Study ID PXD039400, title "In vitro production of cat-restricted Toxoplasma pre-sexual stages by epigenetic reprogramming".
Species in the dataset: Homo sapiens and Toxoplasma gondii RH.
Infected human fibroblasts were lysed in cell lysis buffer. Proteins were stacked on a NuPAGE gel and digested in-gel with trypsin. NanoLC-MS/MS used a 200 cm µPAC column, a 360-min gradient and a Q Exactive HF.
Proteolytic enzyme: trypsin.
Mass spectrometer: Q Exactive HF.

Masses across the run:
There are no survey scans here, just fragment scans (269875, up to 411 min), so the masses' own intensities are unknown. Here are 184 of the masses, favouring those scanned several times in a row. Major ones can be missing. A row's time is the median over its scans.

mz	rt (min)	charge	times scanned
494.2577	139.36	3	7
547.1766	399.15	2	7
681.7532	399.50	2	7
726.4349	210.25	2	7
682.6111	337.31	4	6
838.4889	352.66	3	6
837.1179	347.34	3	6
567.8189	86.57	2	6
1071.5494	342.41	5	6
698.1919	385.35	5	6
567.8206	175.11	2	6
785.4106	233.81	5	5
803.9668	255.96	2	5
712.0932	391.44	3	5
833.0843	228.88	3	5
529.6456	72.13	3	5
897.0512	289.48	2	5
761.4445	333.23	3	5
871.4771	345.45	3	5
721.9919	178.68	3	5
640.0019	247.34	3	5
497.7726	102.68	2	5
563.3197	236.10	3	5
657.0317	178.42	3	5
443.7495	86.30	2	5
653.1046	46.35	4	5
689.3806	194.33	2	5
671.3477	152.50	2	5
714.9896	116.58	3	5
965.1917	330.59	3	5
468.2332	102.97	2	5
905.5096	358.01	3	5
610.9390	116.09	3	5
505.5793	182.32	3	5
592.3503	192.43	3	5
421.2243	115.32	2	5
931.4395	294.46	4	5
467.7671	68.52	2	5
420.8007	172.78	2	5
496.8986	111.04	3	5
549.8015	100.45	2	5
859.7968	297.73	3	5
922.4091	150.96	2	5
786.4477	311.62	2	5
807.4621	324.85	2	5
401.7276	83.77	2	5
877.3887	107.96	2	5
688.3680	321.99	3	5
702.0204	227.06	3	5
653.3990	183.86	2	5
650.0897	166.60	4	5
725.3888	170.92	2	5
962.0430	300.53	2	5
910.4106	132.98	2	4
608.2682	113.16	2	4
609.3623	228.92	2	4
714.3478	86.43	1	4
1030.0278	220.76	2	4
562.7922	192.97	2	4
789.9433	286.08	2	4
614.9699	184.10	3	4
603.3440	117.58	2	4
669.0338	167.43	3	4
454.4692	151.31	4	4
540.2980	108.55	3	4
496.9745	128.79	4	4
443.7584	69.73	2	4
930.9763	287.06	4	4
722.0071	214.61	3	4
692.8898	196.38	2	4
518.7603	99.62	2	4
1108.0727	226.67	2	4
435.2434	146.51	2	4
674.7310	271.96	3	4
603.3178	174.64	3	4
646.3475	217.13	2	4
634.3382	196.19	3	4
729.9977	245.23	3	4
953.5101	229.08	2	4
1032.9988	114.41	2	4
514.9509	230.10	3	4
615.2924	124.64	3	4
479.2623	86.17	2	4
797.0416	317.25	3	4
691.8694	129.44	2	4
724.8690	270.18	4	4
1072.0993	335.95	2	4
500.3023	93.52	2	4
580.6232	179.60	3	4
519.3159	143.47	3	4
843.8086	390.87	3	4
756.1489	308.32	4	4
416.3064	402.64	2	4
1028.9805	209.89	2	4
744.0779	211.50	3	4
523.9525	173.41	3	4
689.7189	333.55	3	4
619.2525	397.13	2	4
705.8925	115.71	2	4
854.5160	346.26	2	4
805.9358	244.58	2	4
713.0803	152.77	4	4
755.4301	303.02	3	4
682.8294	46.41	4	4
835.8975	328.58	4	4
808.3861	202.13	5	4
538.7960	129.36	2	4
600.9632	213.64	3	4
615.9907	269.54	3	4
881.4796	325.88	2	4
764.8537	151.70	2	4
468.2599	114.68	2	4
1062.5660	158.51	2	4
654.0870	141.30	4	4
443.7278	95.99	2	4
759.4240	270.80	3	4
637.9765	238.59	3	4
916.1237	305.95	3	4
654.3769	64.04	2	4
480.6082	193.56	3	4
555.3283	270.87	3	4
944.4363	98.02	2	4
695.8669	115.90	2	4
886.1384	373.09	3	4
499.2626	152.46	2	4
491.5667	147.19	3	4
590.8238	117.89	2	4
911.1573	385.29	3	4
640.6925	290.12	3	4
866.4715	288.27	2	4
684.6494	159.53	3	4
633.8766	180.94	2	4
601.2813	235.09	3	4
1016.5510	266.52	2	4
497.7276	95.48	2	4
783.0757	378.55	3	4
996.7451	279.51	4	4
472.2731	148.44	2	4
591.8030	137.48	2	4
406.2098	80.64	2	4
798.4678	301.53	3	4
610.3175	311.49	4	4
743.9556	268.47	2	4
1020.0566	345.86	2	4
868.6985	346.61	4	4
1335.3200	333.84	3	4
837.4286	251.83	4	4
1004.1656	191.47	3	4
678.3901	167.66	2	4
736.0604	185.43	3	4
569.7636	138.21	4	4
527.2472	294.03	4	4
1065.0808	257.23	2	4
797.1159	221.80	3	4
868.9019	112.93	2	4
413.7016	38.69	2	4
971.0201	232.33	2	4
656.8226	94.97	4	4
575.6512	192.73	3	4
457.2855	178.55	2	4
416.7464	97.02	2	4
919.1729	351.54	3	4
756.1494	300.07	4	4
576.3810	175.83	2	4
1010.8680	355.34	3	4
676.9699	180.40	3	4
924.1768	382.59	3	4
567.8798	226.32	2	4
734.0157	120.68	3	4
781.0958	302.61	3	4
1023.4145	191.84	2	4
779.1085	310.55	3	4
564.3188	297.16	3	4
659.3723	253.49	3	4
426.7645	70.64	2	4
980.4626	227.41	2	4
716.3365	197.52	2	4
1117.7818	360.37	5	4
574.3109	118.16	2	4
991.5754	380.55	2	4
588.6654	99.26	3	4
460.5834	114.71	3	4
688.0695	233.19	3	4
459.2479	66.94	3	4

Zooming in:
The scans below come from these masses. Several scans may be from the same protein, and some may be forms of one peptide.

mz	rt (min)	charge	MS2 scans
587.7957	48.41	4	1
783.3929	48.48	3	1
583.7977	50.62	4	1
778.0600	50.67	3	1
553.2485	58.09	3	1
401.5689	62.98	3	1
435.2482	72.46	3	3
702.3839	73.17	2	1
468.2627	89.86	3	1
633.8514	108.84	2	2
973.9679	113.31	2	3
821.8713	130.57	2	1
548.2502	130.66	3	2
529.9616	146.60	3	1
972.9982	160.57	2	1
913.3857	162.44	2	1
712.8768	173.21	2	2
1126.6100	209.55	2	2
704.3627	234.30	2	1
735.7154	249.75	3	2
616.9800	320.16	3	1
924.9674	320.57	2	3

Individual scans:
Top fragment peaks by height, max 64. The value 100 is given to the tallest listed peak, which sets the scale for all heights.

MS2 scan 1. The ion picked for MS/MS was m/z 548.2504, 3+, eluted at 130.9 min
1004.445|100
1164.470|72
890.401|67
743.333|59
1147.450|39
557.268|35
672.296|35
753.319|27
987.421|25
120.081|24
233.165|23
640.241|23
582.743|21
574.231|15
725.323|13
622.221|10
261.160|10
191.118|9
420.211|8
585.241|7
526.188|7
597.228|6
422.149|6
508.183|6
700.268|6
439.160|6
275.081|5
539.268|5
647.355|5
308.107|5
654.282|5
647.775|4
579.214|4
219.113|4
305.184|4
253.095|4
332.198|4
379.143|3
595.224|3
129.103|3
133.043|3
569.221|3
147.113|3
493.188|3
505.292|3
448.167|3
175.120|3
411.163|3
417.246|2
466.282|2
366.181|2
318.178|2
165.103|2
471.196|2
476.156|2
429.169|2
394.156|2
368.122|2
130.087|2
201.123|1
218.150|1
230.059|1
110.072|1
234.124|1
Ion assignments:
mz,ion
147.11,y_1 +K
218.15,y_2 +A
305.18,y_3 +S
420.21,y_4 +D
557.27,y_5 +H
672.30,y_6 +D
743.33,y_7 +A
890.40,y_8 +F
1004.45,y_9 +N
1164.47,y_10 +C[+57.0215]
582.74,y_10(2+)
261.16,b_2 +LF
332.20,b_3 +A
129.10,y_1-H2O
130.09,y_1-NH3
201.12,y_2-NH3
654.28,y_6-H2O
725.32,y_7-H2O
987.42,y_9-NH3
1147.45,y_10-NH3
574.23,y_10-NH3(2+)
233.17,a_2
191.12,int(FA-CO)
219.11,int(FA)
253.10,int(DH)
275.08,int(C[+57.0215]N)
308.11,int(FC[+57.0215])
366.18,int(FAF)
368.12,int(DHD)
379.14,int(AFC[+57.0215])
411.16,int(HDSA)
422.15,int(FC[+57.0215]N)
439.16,int(ADHD)
471.20,int(FADH)
493.19,int(AFC[+57.0215]N)
569.22,int(FC[+57.0215]NF)
110.07,H immonium
120.08,F immonium
133.04,C(cam) immonium
Putative peptide: LFAFC[+57.0215]NFADHDSAK, very high

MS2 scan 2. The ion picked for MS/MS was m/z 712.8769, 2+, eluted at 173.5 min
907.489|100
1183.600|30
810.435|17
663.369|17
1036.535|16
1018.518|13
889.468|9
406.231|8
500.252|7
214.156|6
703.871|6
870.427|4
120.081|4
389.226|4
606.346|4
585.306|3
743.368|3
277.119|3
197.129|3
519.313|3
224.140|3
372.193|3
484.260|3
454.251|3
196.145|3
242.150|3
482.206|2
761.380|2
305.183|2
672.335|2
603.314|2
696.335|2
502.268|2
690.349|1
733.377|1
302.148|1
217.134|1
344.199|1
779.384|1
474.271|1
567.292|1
Ion assignments:
mz,ion
305.18,y_3 +SAK
406.23,y_4 +T
519.31,y_5 +I
606.35,y_6 +S
663.37,y_7 +G
810.44,y_8 +F
907.49,y_9 +P
454.25,y_9(2+)
1036.54,y_10 +E
1183.60,y_11 +F
242.15,b_2 +QL
1018.52,y_10-H2O
224.14,b_2-H2O
372.19,b_3-NH3
500.25,b_4-H2O
214.16,a_2
703.87,parent-H2O(2+)
277.12,int(FE)
302.15,int(PFG)
502.27,int(PFGSI)
603.31,int(PFGSIT)
120.08,F immonium
Putative peptide: QLFEPFGSITSAK, very high

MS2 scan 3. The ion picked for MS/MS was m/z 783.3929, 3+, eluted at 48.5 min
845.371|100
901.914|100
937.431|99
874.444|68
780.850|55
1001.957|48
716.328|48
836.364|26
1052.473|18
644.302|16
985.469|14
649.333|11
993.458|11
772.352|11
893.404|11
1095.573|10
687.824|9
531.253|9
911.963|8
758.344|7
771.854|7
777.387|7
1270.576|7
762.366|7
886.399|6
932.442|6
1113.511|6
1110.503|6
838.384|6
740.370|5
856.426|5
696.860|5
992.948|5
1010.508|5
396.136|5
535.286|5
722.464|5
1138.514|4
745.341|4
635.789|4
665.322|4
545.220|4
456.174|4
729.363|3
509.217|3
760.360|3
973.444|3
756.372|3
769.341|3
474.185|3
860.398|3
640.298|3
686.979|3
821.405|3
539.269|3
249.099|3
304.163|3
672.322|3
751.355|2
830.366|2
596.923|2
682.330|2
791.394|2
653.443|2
Ion assignments:
mz,ion
535.29,y_5
649.33,y_7 +GG
777.39,y_8 +Q
874.44,y_9 +P
911.96,y_19(2+)
760.36,y_8-NH3
856.43,y_9-H2O
985.47,y_10-NH3
762.37,y_16-NH3(2+)
249.10,b_2-NH3
396.14,b_3-NH3
509.22,b_4-NH3
791.39,b_7-NH3
665.32,b_13-NH3(2+)
729.36,b_14-NH3(2+)
Putative peptide: QHM[+15.9949]IGPKPGAGQQQPQGGPGSFK, low

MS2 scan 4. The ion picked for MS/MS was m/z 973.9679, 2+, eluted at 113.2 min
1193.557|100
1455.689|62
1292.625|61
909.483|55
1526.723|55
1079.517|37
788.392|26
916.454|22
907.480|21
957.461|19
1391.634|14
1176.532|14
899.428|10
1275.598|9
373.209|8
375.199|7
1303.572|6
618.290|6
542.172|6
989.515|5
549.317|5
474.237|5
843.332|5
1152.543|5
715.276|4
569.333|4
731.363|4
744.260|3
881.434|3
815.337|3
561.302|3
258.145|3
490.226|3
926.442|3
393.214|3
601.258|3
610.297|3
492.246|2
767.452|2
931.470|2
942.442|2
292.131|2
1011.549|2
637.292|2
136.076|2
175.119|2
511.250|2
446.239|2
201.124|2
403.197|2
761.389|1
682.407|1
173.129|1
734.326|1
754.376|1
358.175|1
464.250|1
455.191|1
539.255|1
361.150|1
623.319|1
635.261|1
Ion assignments:
mz,ion
175.12,y_1 +R
375.20,y_3 +AE
490.23,y_4 +D
618.29,y_5 +Q
731.36,y_6 +I
788.39,y_7 +G
916.45,y_8 +Q
1079.52,y_9 +Y
1193.56,y_10 +N
1292.63,y_11 +V
1455.69,y_12 +Y
1526.72,y_13 +A
201.12,b_2 +SL
258.15,b_3 +G
492.25,b_5 +YA
754.38,b_7 +YV
358.18,y_3-NH3
601.26,y_5-NH3
899.43,y_8-NH3
1176.53,y_10-NH3
1275.60,y_11-NH3
403.20,b_4-H2O
474.24,b_5-H2O
173.13,a_2
464.25,a_5
292.13,int(YQ)
455.19,int(GYAY)
136.08,Y immonium
Putative peptide: SLGYAYVNYQGIQDAER, very high

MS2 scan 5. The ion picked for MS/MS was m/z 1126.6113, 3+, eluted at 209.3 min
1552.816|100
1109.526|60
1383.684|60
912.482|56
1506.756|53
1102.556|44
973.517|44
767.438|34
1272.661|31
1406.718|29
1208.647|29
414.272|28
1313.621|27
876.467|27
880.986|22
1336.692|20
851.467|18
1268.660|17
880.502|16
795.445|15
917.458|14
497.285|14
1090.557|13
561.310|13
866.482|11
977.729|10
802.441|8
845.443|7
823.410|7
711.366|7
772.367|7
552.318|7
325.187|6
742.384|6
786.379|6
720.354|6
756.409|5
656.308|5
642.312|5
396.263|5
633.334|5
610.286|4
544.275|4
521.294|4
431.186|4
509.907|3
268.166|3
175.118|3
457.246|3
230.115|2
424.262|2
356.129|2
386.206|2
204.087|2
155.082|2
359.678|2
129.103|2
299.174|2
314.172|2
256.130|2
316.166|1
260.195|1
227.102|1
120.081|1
Ion assignments: -
Putative peptide: no peptide assigned

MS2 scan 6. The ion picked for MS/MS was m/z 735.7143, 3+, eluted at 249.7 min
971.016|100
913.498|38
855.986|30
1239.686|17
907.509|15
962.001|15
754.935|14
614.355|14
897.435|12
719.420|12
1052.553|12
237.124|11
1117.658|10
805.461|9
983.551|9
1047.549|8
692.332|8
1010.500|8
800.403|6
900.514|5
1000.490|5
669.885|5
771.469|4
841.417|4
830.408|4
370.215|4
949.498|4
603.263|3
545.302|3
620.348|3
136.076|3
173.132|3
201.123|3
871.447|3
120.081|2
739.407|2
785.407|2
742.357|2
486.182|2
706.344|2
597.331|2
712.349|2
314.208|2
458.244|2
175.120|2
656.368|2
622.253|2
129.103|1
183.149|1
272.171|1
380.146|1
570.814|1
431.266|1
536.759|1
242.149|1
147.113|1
Ion assignments:
mz,ion
175.12,y_1 +R
272.17,y_2 +P
614.36,y_4 +WR
570.81,y_9(2+)
1239.69,y_10 +V
620.35,y_10(2+)
669.89,y_11(2+) +V
719.42,y_12(2+) +V
754.94,y_13(2+) +A
805.46,y_14(2+) +T
855.99,y_15(2+) +T
913.50,y_16(2+) +D
971.02,y_17(2+) +D
1052.55,y_18(2+) +Y
380.15,b_3 +TYD
597.33,y_4-NH3
712.35,y_5-NH3
897.44,y_7-NH3
1010.50,y_8-NH3
962.00,y_17-H2O(2+)
237.12,a_2
136.08,Y immonium
Putative peptide: TYDDTTAVVVLLGQDWRPR, very high

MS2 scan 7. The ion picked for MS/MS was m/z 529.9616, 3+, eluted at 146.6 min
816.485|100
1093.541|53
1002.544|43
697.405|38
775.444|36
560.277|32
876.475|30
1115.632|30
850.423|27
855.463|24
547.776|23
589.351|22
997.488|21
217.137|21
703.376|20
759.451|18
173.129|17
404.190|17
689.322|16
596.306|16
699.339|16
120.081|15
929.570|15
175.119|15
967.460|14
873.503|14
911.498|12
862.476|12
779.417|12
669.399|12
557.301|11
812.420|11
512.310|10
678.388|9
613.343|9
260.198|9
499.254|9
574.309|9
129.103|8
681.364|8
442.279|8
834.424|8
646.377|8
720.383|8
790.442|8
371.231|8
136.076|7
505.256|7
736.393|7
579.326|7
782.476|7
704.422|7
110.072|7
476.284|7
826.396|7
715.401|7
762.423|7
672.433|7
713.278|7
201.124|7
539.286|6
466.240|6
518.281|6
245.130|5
Ion assignments:
mz,ion
260.20,y_2 +LK
518.28,y_4 +EE
646.38,y_5 +K
873.50,y_7 +NL
1002.54,y_8 +E
1115.63,y_9 +I
201.12,b_2 +SL
129.10,y_1-H2O
371.23,y_3-H2O
173.13,a_2
Putative peptide: SLNGTIENLKEELK, very high

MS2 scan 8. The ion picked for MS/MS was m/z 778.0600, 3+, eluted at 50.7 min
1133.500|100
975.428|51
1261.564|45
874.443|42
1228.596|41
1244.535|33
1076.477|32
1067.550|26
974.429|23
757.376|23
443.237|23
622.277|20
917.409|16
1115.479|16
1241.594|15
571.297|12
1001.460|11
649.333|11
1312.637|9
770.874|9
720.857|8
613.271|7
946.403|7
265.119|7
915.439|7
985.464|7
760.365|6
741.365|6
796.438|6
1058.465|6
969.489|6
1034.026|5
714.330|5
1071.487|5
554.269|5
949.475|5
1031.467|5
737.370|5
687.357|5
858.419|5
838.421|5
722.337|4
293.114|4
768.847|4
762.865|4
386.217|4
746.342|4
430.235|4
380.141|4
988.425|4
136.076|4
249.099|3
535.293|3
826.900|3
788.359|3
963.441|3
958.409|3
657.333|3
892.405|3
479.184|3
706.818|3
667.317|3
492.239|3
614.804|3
Ion assignments:
mz,ion
535.29,y_5
649.33,y_7 +GG
874.44,y_9 +PQ
770.87,y_16(2+)
1034.03,y_21(2+)
760.37,y_8-NH3
985.46,y_10-NH3
1241.59,y_12-NH3
249.10,b_2-NH3
380.14,b_3-NH3
492.24,b_4-H2O
657.33,b_13-NH3(2+)
720.86,b_14-H2O(2+)
Putative peptide: QHMIGPKPGAGQQQPQGGPGSFK, low
Another precursor seems to contribute: YEQGTGC[+57.0215]WQGPNR, 2+, precursor 776.84. Ions: b_2 293.11, y_3 386.22, y_4 443.24, y_5 571.30, y_6 757.38, y_7 917.41, y_8 974.43

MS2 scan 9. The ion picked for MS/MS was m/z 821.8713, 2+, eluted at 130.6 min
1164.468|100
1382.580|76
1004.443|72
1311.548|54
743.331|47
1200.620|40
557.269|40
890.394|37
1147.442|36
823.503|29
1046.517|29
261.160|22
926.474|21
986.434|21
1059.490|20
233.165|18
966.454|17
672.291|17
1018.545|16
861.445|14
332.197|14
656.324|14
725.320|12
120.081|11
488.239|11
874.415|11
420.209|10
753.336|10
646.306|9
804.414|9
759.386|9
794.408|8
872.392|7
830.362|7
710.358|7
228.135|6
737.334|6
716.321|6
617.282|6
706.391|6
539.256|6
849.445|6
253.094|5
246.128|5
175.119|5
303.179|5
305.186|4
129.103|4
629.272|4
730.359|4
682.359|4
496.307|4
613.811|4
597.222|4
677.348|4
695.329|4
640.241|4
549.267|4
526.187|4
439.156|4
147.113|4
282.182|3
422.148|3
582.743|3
The same neutral mass as scan 1, in a different charge state and at about the same time. The peaks in common include that scan's y_4, y_5, y_6, y_7, y_8, y_9, y_10 and y_10(2+).
Ion assignments:
mz,ion
147.11,y_1 +K
305.19,y_3 +SA
420.21,y_4 +D
557.27,y_5 +H
672.29,y_6 +D
743.33,y_7 +A
890.39,y_8 +F
1004.44,y_9 +N
1164.47,y_10 +C[+57.0215]
582.74,y_10(2+)
1311.55,y_11 +F
1382.58,y_12 +A
261.16,b_2 +LF
332.20,b_3 +A
753.34,b_6 +FC[+57.0215]N
129.10,y_1-H2O
539.26,y_5-H2O
725.32,y_7-H2O
872.39,y_8-H2O
986.43,y_9-H2O
1147.44,y_10-NH3
233.17,a_2
253.09,int(DH)
422.15,int(FC[+57.0215]N)
439.16,int(ADHD)
120.08,F immonium
Putative peptide: LFAFC[+57.0215]NFADHDSAK, very high

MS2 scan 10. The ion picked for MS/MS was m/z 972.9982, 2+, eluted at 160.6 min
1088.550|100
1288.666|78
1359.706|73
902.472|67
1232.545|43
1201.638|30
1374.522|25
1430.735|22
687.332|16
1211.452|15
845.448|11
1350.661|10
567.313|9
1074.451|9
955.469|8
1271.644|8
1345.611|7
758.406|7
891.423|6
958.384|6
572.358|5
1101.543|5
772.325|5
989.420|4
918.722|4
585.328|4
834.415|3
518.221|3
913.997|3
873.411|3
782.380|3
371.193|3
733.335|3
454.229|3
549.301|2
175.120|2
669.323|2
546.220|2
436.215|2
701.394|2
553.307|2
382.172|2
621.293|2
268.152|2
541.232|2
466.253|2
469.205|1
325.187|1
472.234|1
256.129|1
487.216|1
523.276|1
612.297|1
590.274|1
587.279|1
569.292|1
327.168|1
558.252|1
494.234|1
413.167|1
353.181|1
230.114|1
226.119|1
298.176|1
Ion assignments:
mz,ion
175.12,y_1 +R
572.36,y_6
701.39,y_7 +E
845.45,y_9 +SG
902.47,y_10 +G
1088.55,y_11 +W
1201.64,y_12 +L
1288.67,y_13 +S
1359.71,y_14 +A
1430.74,y_15 +A
1271.64,y_13-NH3
256.13,b_3-H2O
230.11,int(SAA)
327.17,int(PSAA)
Putative peptide: VSSGPSAASLWGSGEGGGILR, very high

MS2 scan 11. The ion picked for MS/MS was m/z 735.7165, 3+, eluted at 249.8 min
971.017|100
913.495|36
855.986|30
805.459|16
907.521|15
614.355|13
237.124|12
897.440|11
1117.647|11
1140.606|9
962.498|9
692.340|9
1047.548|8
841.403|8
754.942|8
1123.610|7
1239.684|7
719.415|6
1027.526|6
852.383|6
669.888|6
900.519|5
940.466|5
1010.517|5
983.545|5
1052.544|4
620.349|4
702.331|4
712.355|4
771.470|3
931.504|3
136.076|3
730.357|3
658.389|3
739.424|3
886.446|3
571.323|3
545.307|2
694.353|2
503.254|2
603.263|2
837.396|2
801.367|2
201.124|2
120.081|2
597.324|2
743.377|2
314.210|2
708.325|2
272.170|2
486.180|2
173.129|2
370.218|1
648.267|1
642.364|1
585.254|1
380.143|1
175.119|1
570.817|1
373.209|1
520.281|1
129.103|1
The same precursor as scan 6 and at about the same time. Recurring here: that scan's y_11(2+), y_12(2+), y_13(2+), y_14(2+), y_15(2+), y_16(2+), y_17(2+) and y_18(2+).
Ion assignments:
mz,ion
175.12,y_1 +R
272.17,y_2 +P
614.36,y_4 +WR
1027.53,y_8
1140.61,y_9 +L
570.82,y_9(2+)
1239.68,y_10 +V
620.35,y_10(2+)
669.89,y_11(2+) +V
719.42,y_12(2+) +V
754.94,y_13(2+) +A
805.46,y_14(2+) +T
855.99,y_15(2+) +T
913.50,y_16(2+) +D
971.02,y_17(2+) +D
1052.54,y_18(2+) +Y
380.14,b_3 +TYD
597.32,y_4-NH3
712.36,y_5-NH3
897.44,y_7-NH3
1010.52,y_8-NH3
1123.61,y_9-NH3
962.50,y_17-NH3(2+)
237.12,a_2
373.21,int(TTAV)
136.08,Y immonium
Putative peptide: TYDDTTAVVVLLGQDWRPR, very high

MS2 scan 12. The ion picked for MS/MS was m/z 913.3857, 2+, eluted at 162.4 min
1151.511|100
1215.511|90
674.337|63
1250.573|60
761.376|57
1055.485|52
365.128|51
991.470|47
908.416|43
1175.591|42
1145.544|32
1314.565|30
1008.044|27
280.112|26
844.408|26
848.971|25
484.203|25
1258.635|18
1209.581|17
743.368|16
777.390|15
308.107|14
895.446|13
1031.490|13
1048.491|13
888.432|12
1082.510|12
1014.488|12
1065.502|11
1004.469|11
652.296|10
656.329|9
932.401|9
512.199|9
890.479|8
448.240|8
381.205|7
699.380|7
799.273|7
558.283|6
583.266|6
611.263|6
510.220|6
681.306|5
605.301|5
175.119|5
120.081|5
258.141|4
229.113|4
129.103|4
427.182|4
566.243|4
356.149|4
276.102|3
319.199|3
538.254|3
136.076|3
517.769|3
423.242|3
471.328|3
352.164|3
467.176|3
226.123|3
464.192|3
Ion assignments:
mz,ion
319.20,y_3 +ATK
448.24,y_4 +E
674.34,y_6 +PE
761.38,y_7 +S
908.42,y_8 +M[+15.9949]
1055.49,y_9 +F
1215.51,y_10 +C[+57.0215]
1314.57,y_11 +V
308.11,b_2 +C[+57.0215]F
365.13,b_3 +G
512.20,b_4 +F
611.26,b_5 +V
129.10,y_1-H2O
656.33,y_6-H2O
743.37,y_7-H2O
844.41,y_8-CH4SO
991.47,y_9-CH4SO
1151.51,y_10-CH4SO
1250.57,y_11-CH4SO
280.11,a_2
484.20,a_4
352.16,int(FGF)
356.15,int(PEE)
427.18,int(PEEA)
120.08,F immonium
Putative peptide: C[+57.0215]FGFVC[+57.0215]FM[+15.9949]SPEEATK, very high

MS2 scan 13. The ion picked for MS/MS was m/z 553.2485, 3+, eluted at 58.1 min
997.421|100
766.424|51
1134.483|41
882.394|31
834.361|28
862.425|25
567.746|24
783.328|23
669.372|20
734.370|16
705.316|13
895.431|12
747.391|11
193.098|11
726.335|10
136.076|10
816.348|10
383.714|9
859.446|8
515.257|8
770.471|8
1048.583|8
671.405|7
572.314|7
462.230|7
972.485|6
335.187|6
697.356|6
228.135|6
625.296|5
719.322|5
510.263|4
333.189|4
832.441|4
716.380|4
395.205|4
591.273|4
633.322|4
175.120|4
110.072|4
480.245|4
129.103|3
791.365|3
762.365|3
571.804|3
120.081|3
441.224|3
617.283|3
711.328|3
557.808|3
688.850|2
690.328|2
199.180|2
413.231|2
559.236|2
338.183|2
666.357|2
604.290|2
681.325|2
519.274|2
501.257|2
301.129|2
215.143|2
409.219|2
Ion assignments:
mz,ion
175.12,y_1 +R
333.19,y_3 +SA
462.23,y_4 +E
591.27,y_5 +E
705.32,y_6 +N
834.36,y_7 +E
997.42,y_8 +Y
1134.48,y_9 +H
567.75,y_9(2+)
617.28,y_10(2+) +V
719.32,y_12(2+) +GF
816.35,y_7-H2O
559.24,y_9-NH3(2+)
193.10,a_2
301.13,int(HY)
441.22,int(GFVH)
110.07,H immonium
120.08,F immonium
136.08,Y immonium
Putative peptide: GYGFVHYENEESAR, very high

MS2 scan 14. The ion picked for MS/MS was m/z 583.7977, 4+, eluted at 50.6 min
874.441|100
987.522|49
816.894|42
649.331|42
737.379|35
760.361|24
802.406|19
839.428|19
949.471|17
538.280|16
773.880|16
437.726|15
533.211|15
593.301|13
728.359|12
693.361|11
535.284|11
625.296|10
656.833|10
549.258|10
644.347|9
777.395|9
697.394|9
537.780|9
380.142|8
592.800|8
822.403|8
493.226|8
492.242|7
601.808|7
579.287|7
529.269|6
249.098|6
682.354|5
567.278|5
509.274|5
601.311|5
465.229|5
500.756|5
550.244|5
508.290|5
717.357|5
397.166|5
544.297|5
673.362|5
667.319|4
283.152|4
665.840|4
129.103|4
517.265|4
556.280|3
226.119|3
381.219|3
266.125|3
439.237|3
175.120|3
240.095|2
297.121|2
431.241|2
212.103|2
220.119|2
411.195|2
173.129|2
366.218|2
Ion assignments:
mz,ion
381.22,y_3 +SFK
535.28,y_5 +PG
649.33,y_7 +GG
777.40,y_8 +Q
874.44,y_9 +P
437.73,y_9(2+)
266.13,b_2 +QH
397.17,b_3 +M
567.28,b_5 +IG
509.27,b_10(2+)
537.78,b_11(2+) +G
601.81,b_12(2+) +Q
665.84,b_13(2+) +Q
129.10,y_1-H2O
760.36,y_8-NH3
249.10,b_2-NH3
380.14,b_3-NH3
492.24,b_4-H2O
493.23,b_4-NH3
549.26,b_5-H2O
550.24,b_5-NH3
500.76,b_10-NH3(2+)
529.27,b_11-NH3(2+)
592.80,b_12-H2O(2+)
593.30,b_12-NH3(2+)
656.83,b_13-H2O(2+)
579.29,parent-H2O(4+)
212.10,int(GGP)
226.12,int(QP)
508.29,int(PKPGAG)
Putative peptide: QHMIGPKPGAGQQQPQGGPGSFK, very high

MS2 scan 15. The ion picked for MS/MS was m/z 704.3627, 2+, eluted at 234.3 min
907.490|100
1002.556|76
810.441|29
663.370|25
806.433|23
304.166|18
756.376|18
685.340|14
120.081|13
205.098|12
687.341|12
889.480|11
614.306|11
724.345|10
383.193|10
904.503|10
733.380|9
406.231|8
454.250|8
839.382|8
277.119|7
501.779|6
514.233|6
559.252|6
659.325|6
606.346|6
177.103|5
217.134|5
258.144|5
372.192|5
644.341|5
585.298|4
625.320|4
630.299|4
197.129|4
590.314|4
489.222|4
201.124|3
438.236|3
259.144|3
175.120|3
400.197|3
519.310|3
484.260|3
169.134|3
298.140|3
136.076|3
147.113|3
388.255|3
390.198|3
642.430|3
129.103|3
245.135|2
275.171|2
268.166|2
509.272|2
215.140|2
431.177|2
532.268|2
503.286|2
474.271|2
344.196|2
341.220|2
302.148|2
Compared with scan 2, the neutral mass is about 17.03 Da lighter. Recurring here: scan 2's y_4, y_5, y_6, y_7, y_8, y_9 and y_9(2+).
Ion assignments:
mz,ion
147.11,y_1 +K
406.23,y_4 +TSA
519.31,y_5 +I
606.35,y_6 +S
663.37,y_7 +G
810.44,y_8 +F
907.49,y_9 +P
454.25,y_9(2+)
372.19,b_3 +[-17.0265]-QLF
129.10,y_1-H2O
201.12,y_2-NH3
889.48,y_9-H2O
197.13,a_2
344.20,a_3
258.14,int(GSI)
302.15,int(PFG)
120.08,F immonium
Putative peptide: [-17.0265]-QLFEPFGSITSAK, very high

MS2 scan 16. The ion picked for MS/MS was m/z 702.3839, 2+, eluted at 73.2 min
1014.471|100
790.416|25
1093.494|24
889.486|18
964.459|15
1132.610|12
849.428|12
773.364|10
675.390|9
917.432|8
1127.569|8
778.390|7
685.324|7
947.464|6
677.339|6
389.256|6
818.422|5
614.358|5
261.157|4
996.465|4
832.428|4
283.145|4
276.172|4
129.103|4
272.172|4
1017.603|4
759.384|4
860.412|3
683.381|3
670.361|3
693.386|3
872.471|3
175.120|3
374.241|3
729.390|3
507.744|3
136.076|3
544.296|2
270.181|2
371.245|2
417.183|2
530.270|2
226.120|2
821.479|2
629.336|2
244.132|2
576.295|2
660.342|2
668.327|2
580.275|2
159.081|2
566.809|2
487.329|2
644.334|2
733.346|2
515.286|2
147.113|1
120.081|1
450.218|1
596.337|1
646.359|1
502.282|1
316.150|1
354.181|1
Ion assignments:
mz,ion
147.11,y_1 +K
261.16,y_3 +GG
374.24,y_4 +I
487.33,y_5 +L
675.39,y_7 +GM
790.42,y_8 +N[+0.9840]
889.49,y_9 +V
1132.61,y_11 +DK
566.81,y_11(2+)
515.29,b_5
614.36,b_6 +V
729.39,b_7 +N[+0.9840]
917.43,b_9 +GM
629.34,b_13(2+)
129.10,y_1-H2O
244.13,y_3-NH3
872.47,y_9-NH3
596.34,b_6-H2O
450.22,b_9-H2O(2+)
693.39,parent-H2O(2+)
417.18,int(N[+0.9840]GML)
Putative peptide: SAIDKVN[+0.9840]GMLIGGK, very high

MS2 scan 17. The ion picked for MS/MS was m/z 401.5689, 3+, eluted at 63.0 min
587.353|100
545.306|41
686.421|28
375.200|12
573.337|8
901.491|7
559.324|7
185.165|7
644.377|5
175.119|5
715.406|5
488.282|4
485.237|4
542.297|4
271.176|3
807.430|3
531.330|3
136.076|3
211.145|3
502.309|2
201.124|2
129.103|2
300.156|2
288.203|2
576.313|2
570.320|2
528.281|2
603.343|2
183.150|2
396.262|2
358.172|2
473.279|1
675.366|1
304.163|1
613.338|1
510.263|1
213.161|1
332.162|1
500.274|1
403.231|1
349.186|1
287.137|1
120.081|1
Ion assignments:
mz,ion
175.12,y_1 +R
304.16,y_2 +E
375.20,y_3 +A
488.28,y_4 +L
545.31,y_5 +G
644.38,y_6 +V
807.43,y_7 +Y
573.34,y_10(2+) +KPL
396.26,b_4
559.32,b_5 +Y
715.41,b_7 +VG
287.14,y_2-NH3
358.17,y_3-NH3
528.28,y_5-NH3
542.30,b_5-NH3
531.33,a_5
473.28,int(PLYV)
136.08,Y immonium
Putative peptide: GKPLYVGLAER, very high

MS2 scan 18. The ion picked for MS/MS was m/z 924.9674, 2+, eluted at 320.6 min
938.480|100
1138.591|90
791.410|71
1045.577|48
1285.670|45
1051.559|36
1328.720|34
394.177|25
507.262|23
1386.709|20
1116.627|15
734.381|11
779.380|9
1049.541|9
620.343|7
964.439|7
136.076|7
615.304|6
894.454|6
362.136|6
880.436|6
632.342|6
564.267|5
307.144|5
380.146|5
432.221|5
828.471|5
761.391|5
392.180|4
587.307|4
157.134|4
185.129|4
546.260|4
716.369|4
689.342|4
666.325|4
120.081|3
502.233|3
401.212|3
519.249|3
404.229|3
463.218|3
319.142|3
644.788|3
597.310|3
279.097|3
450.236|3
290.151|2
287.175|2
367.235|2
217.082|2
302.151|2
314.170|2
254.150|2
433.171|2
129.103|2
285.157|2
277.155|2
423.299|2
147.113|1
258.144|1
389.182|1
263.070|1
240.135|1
Ion assignments:
mz,ion
147.11,y_1 +K
307.14,y_2 +C[+57.0215]
394.18,y_3 +S
507.26,y_4 +L
620.34,y_5 +I
734.38,y_6 +N
791.41,y_7 +G
938.48,y_8 +F
1051.56,y_9 +L
1138.59,y_10 +S
1285.67,y_11 +F
1386.71,y_12 +T
185.13,b_2 +AL
463.22,b_4 +YD
564.27,b_5 +T
129.10,y_1-H2O
716.37,y_6-H2O
880.44,y_15-H2O(2+)
546.26,b_5-H2O
157.13,a_2
217.08,int(DT)
277.16,int(LY)
279.10,int(YD)
285.16,int(GNI)
319.14,int(FGN)
362.14,int(YDT-H2O)
380.15,int(YDT)
392.18,int(LYD)
120.08,F immonium
136.08,Y immonium
Putative peptide: ALYDTFSLFGNILSC[+57.0215]K, very high

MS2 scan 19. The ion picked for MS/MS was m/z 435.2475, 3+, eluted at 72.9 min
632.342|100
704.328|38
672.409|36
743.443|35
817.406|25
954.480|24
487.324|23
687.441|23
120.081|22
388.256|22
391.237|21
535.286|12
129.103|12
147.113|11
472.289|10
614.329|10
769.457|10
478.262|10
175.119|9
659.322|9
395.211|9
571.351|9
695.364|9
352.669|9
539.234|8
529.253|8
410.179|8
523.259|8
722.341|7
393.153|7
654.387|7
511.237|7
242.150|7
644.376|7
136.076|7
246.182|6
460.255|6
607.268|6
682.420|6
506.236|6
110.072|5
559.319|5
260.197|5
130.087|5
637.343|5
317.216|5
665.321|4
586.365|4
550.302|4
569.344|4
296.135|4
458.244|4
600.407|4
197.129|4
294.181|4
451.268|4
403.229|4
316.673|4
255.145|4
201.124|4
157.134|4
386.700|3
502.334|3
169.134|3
Ion assignments:
mz,ion
147.11,y_1 +K
246.18,y_2 +V
317.22,y_3 +A
388.26,y_4 +A
487.32,y_5 +V
600.41,y_6 +I
460.26,b_4
704.33,b_6 +ED
352.67,b_6(2+)
817.41,b_7 +I
129.10,y_1-H2O
130.09,y_1-NH3
559.32,y_10-H2O(2+)
242.15,int(VAA)
136.08,Y immonium
Putative peptide: PAKYEDIVAAVK, high

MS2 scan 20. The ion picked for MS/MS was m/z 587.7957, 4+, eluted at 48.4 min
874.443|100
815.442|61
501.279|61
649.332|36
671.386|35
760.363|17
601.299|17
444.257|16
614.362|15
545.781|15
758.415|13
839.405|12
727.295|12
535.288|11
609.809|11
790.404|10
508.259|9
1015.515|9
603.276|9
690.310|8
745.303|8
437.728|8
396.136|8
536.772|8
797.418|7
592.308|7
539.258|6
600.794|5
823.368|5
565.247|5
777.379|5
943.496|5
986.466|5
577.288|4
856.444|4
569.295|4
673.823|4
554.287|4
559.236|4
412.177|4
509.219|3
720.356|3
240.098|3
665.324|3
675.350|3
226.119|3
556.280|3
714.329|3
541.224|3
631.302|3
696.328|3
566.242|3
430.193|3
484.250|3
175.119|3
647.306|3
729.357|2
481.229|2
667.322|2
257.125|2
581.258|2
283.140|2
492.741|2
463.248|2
Against scan 14, this peptide measures about 15.99 Da heavier. Shared peaks include that scan's y_5, y_7, y_8, y_9 and y_9(2+). Shifted by that mass, divided by the ion's charge: scan 14's b_11(2+) to 545.78, b_12(2+) to 609.81, b_13(2+) to 673.82.
Ion assignments:
mz,ion
535.29,y_5
592.31,y_6 +G
649.33,y_7 +G
777.38,y_8 +Q
874.44,y_9 +P
437.73,y_9(2+)
545.78,b_11(2+)
609.81,b_12(2+) +Q
673.82,b_13(2+) +Q
760.36,y_8-NH3
856.44,y_9-H2O
492.74,y_10-H2O(2+)
396.14,b_3-NH3
509.22,b_4-NH3
565.25,b_5-H2O
566.24,b_5-NH3
790.40,b_7-H2O
1015.52,b_10-H2O
508.26,b_10-H2O(2+)
536.77,b_11-H2O(2+)
600.79,b_12-H2O(2+)
601.30,b_12-NH3(2+)
665.32,b_13-NH3(2+)
729.36,b_14-NH3(2+)
226.12,int(QP)
257.13,int(QQ)
283.14,int(PQG)
539.26,int(PGAGQQ)
Putative peptide: QHM[+15.9949]IGPKPGAGQQQPQGGPGSFK, high
Another precursor seems to contribute: AATGEEGEAQGSGLGPATR, 3+, precursor 586.95. Ions: y_1 175.12, b_5 430.19, y_4 444.26, y_5 501.28, b_6 559.24, y_6 614.36, y_7 671.39, b_8 745.30, y_8 758.42, y_9 815.44, y_10 943.50

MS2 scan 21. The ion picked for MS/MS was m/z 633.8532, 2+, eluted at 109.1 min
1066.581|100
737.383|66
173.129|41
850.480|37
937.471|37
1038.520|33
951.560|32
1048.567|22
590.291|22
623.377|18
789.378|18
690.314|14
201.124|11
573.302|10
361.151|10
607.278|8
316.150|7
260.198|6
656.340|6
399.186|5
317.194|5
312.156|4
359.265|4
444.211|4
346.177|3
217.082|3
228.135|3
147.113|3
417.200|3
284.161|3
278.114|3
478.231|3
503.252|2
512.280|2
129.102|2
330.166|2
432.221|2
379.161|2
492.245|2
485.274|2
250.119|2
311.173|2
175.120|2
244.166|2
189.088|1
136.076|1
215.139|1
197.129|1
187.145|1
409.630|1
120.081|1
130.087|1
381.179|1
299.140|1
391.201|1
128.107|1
Ion assignments:
mz,ion
147.11,y_1 +K
260.20,y_2 +I
359.27,y_3 +V
623.38,y_5 +YT
951.56,y_8 +TLN
1066.58,y_9 +D
201.12,b_2 +SL
316.15,b_3 +D
417.20,b_4 +T
129.10,y_1-H2O
130.09,y_1-NH3
1048.57,y_9-H2O
399.19,b_4-H2O
512.28,b_5-H2O
789.38,b_7-H2O
173.13,a_2
187.15,int(TL-CO)
189.09,int(DT-CO)
197.13,int(TL-H2O)
215.14,int(TL)
217.08,int(DT)
228.14,int(LN)
250.12,int(NY-CO)
278.11,int(NY)
312.16,int(LDT-H2O)
330.17,int(LDT)
361.15,int(NYT-H2O)
379.16,int(NYT)
391.20,int(LNY)
444.21,int(DTLN)
478.23,int(NYTV)
492.25,int(TLNY)
136.08,Y immonium
Putative peptide: SLDTLNYTVIK, very high

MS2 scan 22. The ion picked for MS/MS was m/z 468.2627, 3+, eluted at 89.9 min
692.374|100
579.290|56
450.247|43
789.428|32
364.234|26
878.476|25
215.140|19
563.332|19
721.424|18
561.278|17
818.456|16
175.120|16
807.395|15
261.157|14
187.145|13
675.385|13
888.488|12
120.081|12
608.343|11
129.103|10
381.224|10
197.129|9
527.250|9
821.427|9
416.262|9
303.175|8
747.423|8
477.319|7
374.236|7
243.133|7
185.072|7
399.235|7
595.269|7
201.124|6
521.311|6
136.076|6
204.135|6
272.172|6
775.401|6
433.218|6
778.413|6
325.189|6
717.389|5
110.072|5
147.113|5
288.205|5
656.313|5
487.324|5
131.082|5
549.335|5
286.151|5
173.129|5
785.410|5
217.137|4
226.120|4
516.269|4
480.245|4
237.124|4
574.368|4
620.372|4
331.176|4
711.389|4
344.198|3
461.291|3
Relative to scan 16, this peptide measures about 0.99 Da lighter. Recurring here: that scan's y_1, y_3, y_4, y_5 and y_7. Shifted by that mass: that scan's y_8 to 789.43, y_9 to 888.49.
Ion assignments:
mz,ion
147.11,y_1 +K
204.14,y_2 +G
261.16,y_3 +G
131.08,y_3(2+)
374.24,y_4 +I
487.32,y_5 +L
675.39,y_7 +GM
789.43,y_8 +N
888.49,y_9 +V
785.41,b_8
129.10,y_1-H2O
Putative peptide: SAIDKVNGMLIGGK, high

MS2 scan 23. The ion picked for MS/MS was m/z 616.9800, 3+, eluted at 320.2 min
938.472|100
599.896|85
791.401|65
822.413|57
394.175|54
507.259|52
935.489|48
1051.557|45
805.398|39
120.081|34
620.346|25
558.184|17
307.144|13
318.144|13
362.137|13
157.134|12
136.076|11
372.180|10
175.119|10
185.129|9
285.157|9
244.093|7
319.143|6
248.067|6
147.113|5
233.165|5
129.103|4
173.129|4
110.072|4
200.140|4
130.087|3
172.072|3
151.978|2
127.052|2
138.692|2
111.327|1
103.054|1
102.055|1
Same neutral mass as scan 18, in a different charge state and at about the same time. The peaks in common include that scan's y_1, y_2, y_3, y_4, y_5, y_7, y_8 and y_9.
Ion assignments:
mz,ion
147.11,y_1 +K
307.14,y_2 +C[+57.0215]
394.18,y_3 +S
507.26,y_4 +L
620.35,y_5 +I
791.40,y_7 +GN
938.47,y_8 +F
1051.56,y_9 +L
185.13,b_2 +AL
129.10,y_1-H2O
130.09,y_1-NH3
157.13,a_2
172.07,int(GN)
285.16,int(GNI)
120.08,F immonium
136.08,Y immonium
Putative peptide: ALYDTFSLFGNILSC[+57.0215]K, very high

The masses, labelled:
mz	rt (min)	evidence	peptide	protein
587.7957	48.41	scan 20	QHM[+15.9949]IGPKPGAGQQQPQGGPGSFK	Polyadenylate-binding protein (A0A125YFB9)
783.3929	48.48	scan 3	QHM[+15.9949]IGPKPGAGQQQPQGGPGSFK (uncertain)	Polyadenylate-binding protein (A0A125YFB9), if the peptide is right
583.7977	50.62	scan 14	QHMIGPKPGAGQQQPQGGPGSFK	Polyadenylate-binding protein (A0A125YFB9)
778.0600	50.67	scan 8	QHMIGPKPGAGQQQPQGGPGSFK (uncertain)	Polyadenylate-binding protein (A0A125YFB9), if the peptide is right
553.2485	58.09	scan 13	GYGFVHYENEESAR	Polyadenylate-binding protein (A0A125YFB9)
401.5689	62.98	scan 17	GKPLYVGLAER	Polyadenylate-binding protein (A0A125YFB9)
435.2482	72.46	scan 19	PAKYEDIVAAVK	Glyceraldehyde-3-phosphate dehydrogenase (A0A125YJ41)
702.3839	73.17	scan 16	SAIDKVN[+0.9840]GMLIGGK	Polyadenylate-binding protein (A0A125YFB9)
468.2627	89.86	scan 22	SAIDKVNGMLIGGK	Polyadenylate-binding protein (A0A125YFB9)
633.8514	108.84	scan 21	SLDTLNYTVIK	Polyadenylate-binding protein (A0A125YFB9)
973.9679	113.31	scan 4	SLGYAYVNYQGIQDAER	Polyadenylate-binding protein (A0A125YFB9)
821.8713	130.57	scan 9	LFAFC[+57.0215]NFADHDSAK	Polyadenylate-binding protein (A0A125YFB9)
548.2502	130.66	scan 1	LFAFC[+57.0215]NFADHDSAK	Polyadenylate-binding protein (A0A125YFB9)
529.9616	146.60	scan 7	SLNGTIENLKEELK	UACA
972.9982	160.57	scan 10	VSSGPSAASLWGSGEGGGILR	Protein phosphatase 2C domain-containing protein (B9QLY3)
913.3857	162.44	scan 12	C[+57.0215]FGFVC[+57.0215]FM[+15.9949]SPEEATK	Polyadenylate-binding protein (A0A125YFB9)
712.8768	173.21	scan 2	QLFEPFGSITSAK	Polyadenylate-binding protein (A0A125YFB9)
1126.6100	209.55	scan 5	unknown	-
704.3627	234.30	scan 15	[-17.0265]-QLFEPFGSITSAK	Polyadenylate-binding protein (A0A125YFB9)
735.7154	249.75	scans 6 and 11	TYDDTTAVVVLLGQDWRPR	Protein phosphatase 2C domain-containing protein (B9QLY3)
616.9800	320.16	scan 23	ALYDTFSLFGNILSC[+57.0215]K	Polyadenylate-binding protein (A0A125YFB9)
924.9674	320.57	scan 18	ALYDTFSLFGNILSC[+57.0215]K	Polyadenylate-binding protein (A0A125YFB9)

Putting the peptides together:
- Scans 1, 2, 4, 9, 12, 13, 14, 15, 16, 17, 18, 20, 21, 22 and 23: 10 peptides of Polyadenylate-binding protein (BN1205_065695, A0A125YFB9, Toxoplasma gondii). These scans cover residues 123-150, 186-201, 212-239, 301-314, 407-419, 430-444, 456-466 and 629-651 of its 769 residues. Scans 3 and 8 may belong here too.
- Scans 6, 10 and 11: 2 peptides of Protein phosphatase 2C domain-containing protein (BN1205_071150, B9QLY3, Toxoplasma gondii). These scans cover residues 376-396 and 875-893 of its 901 residues.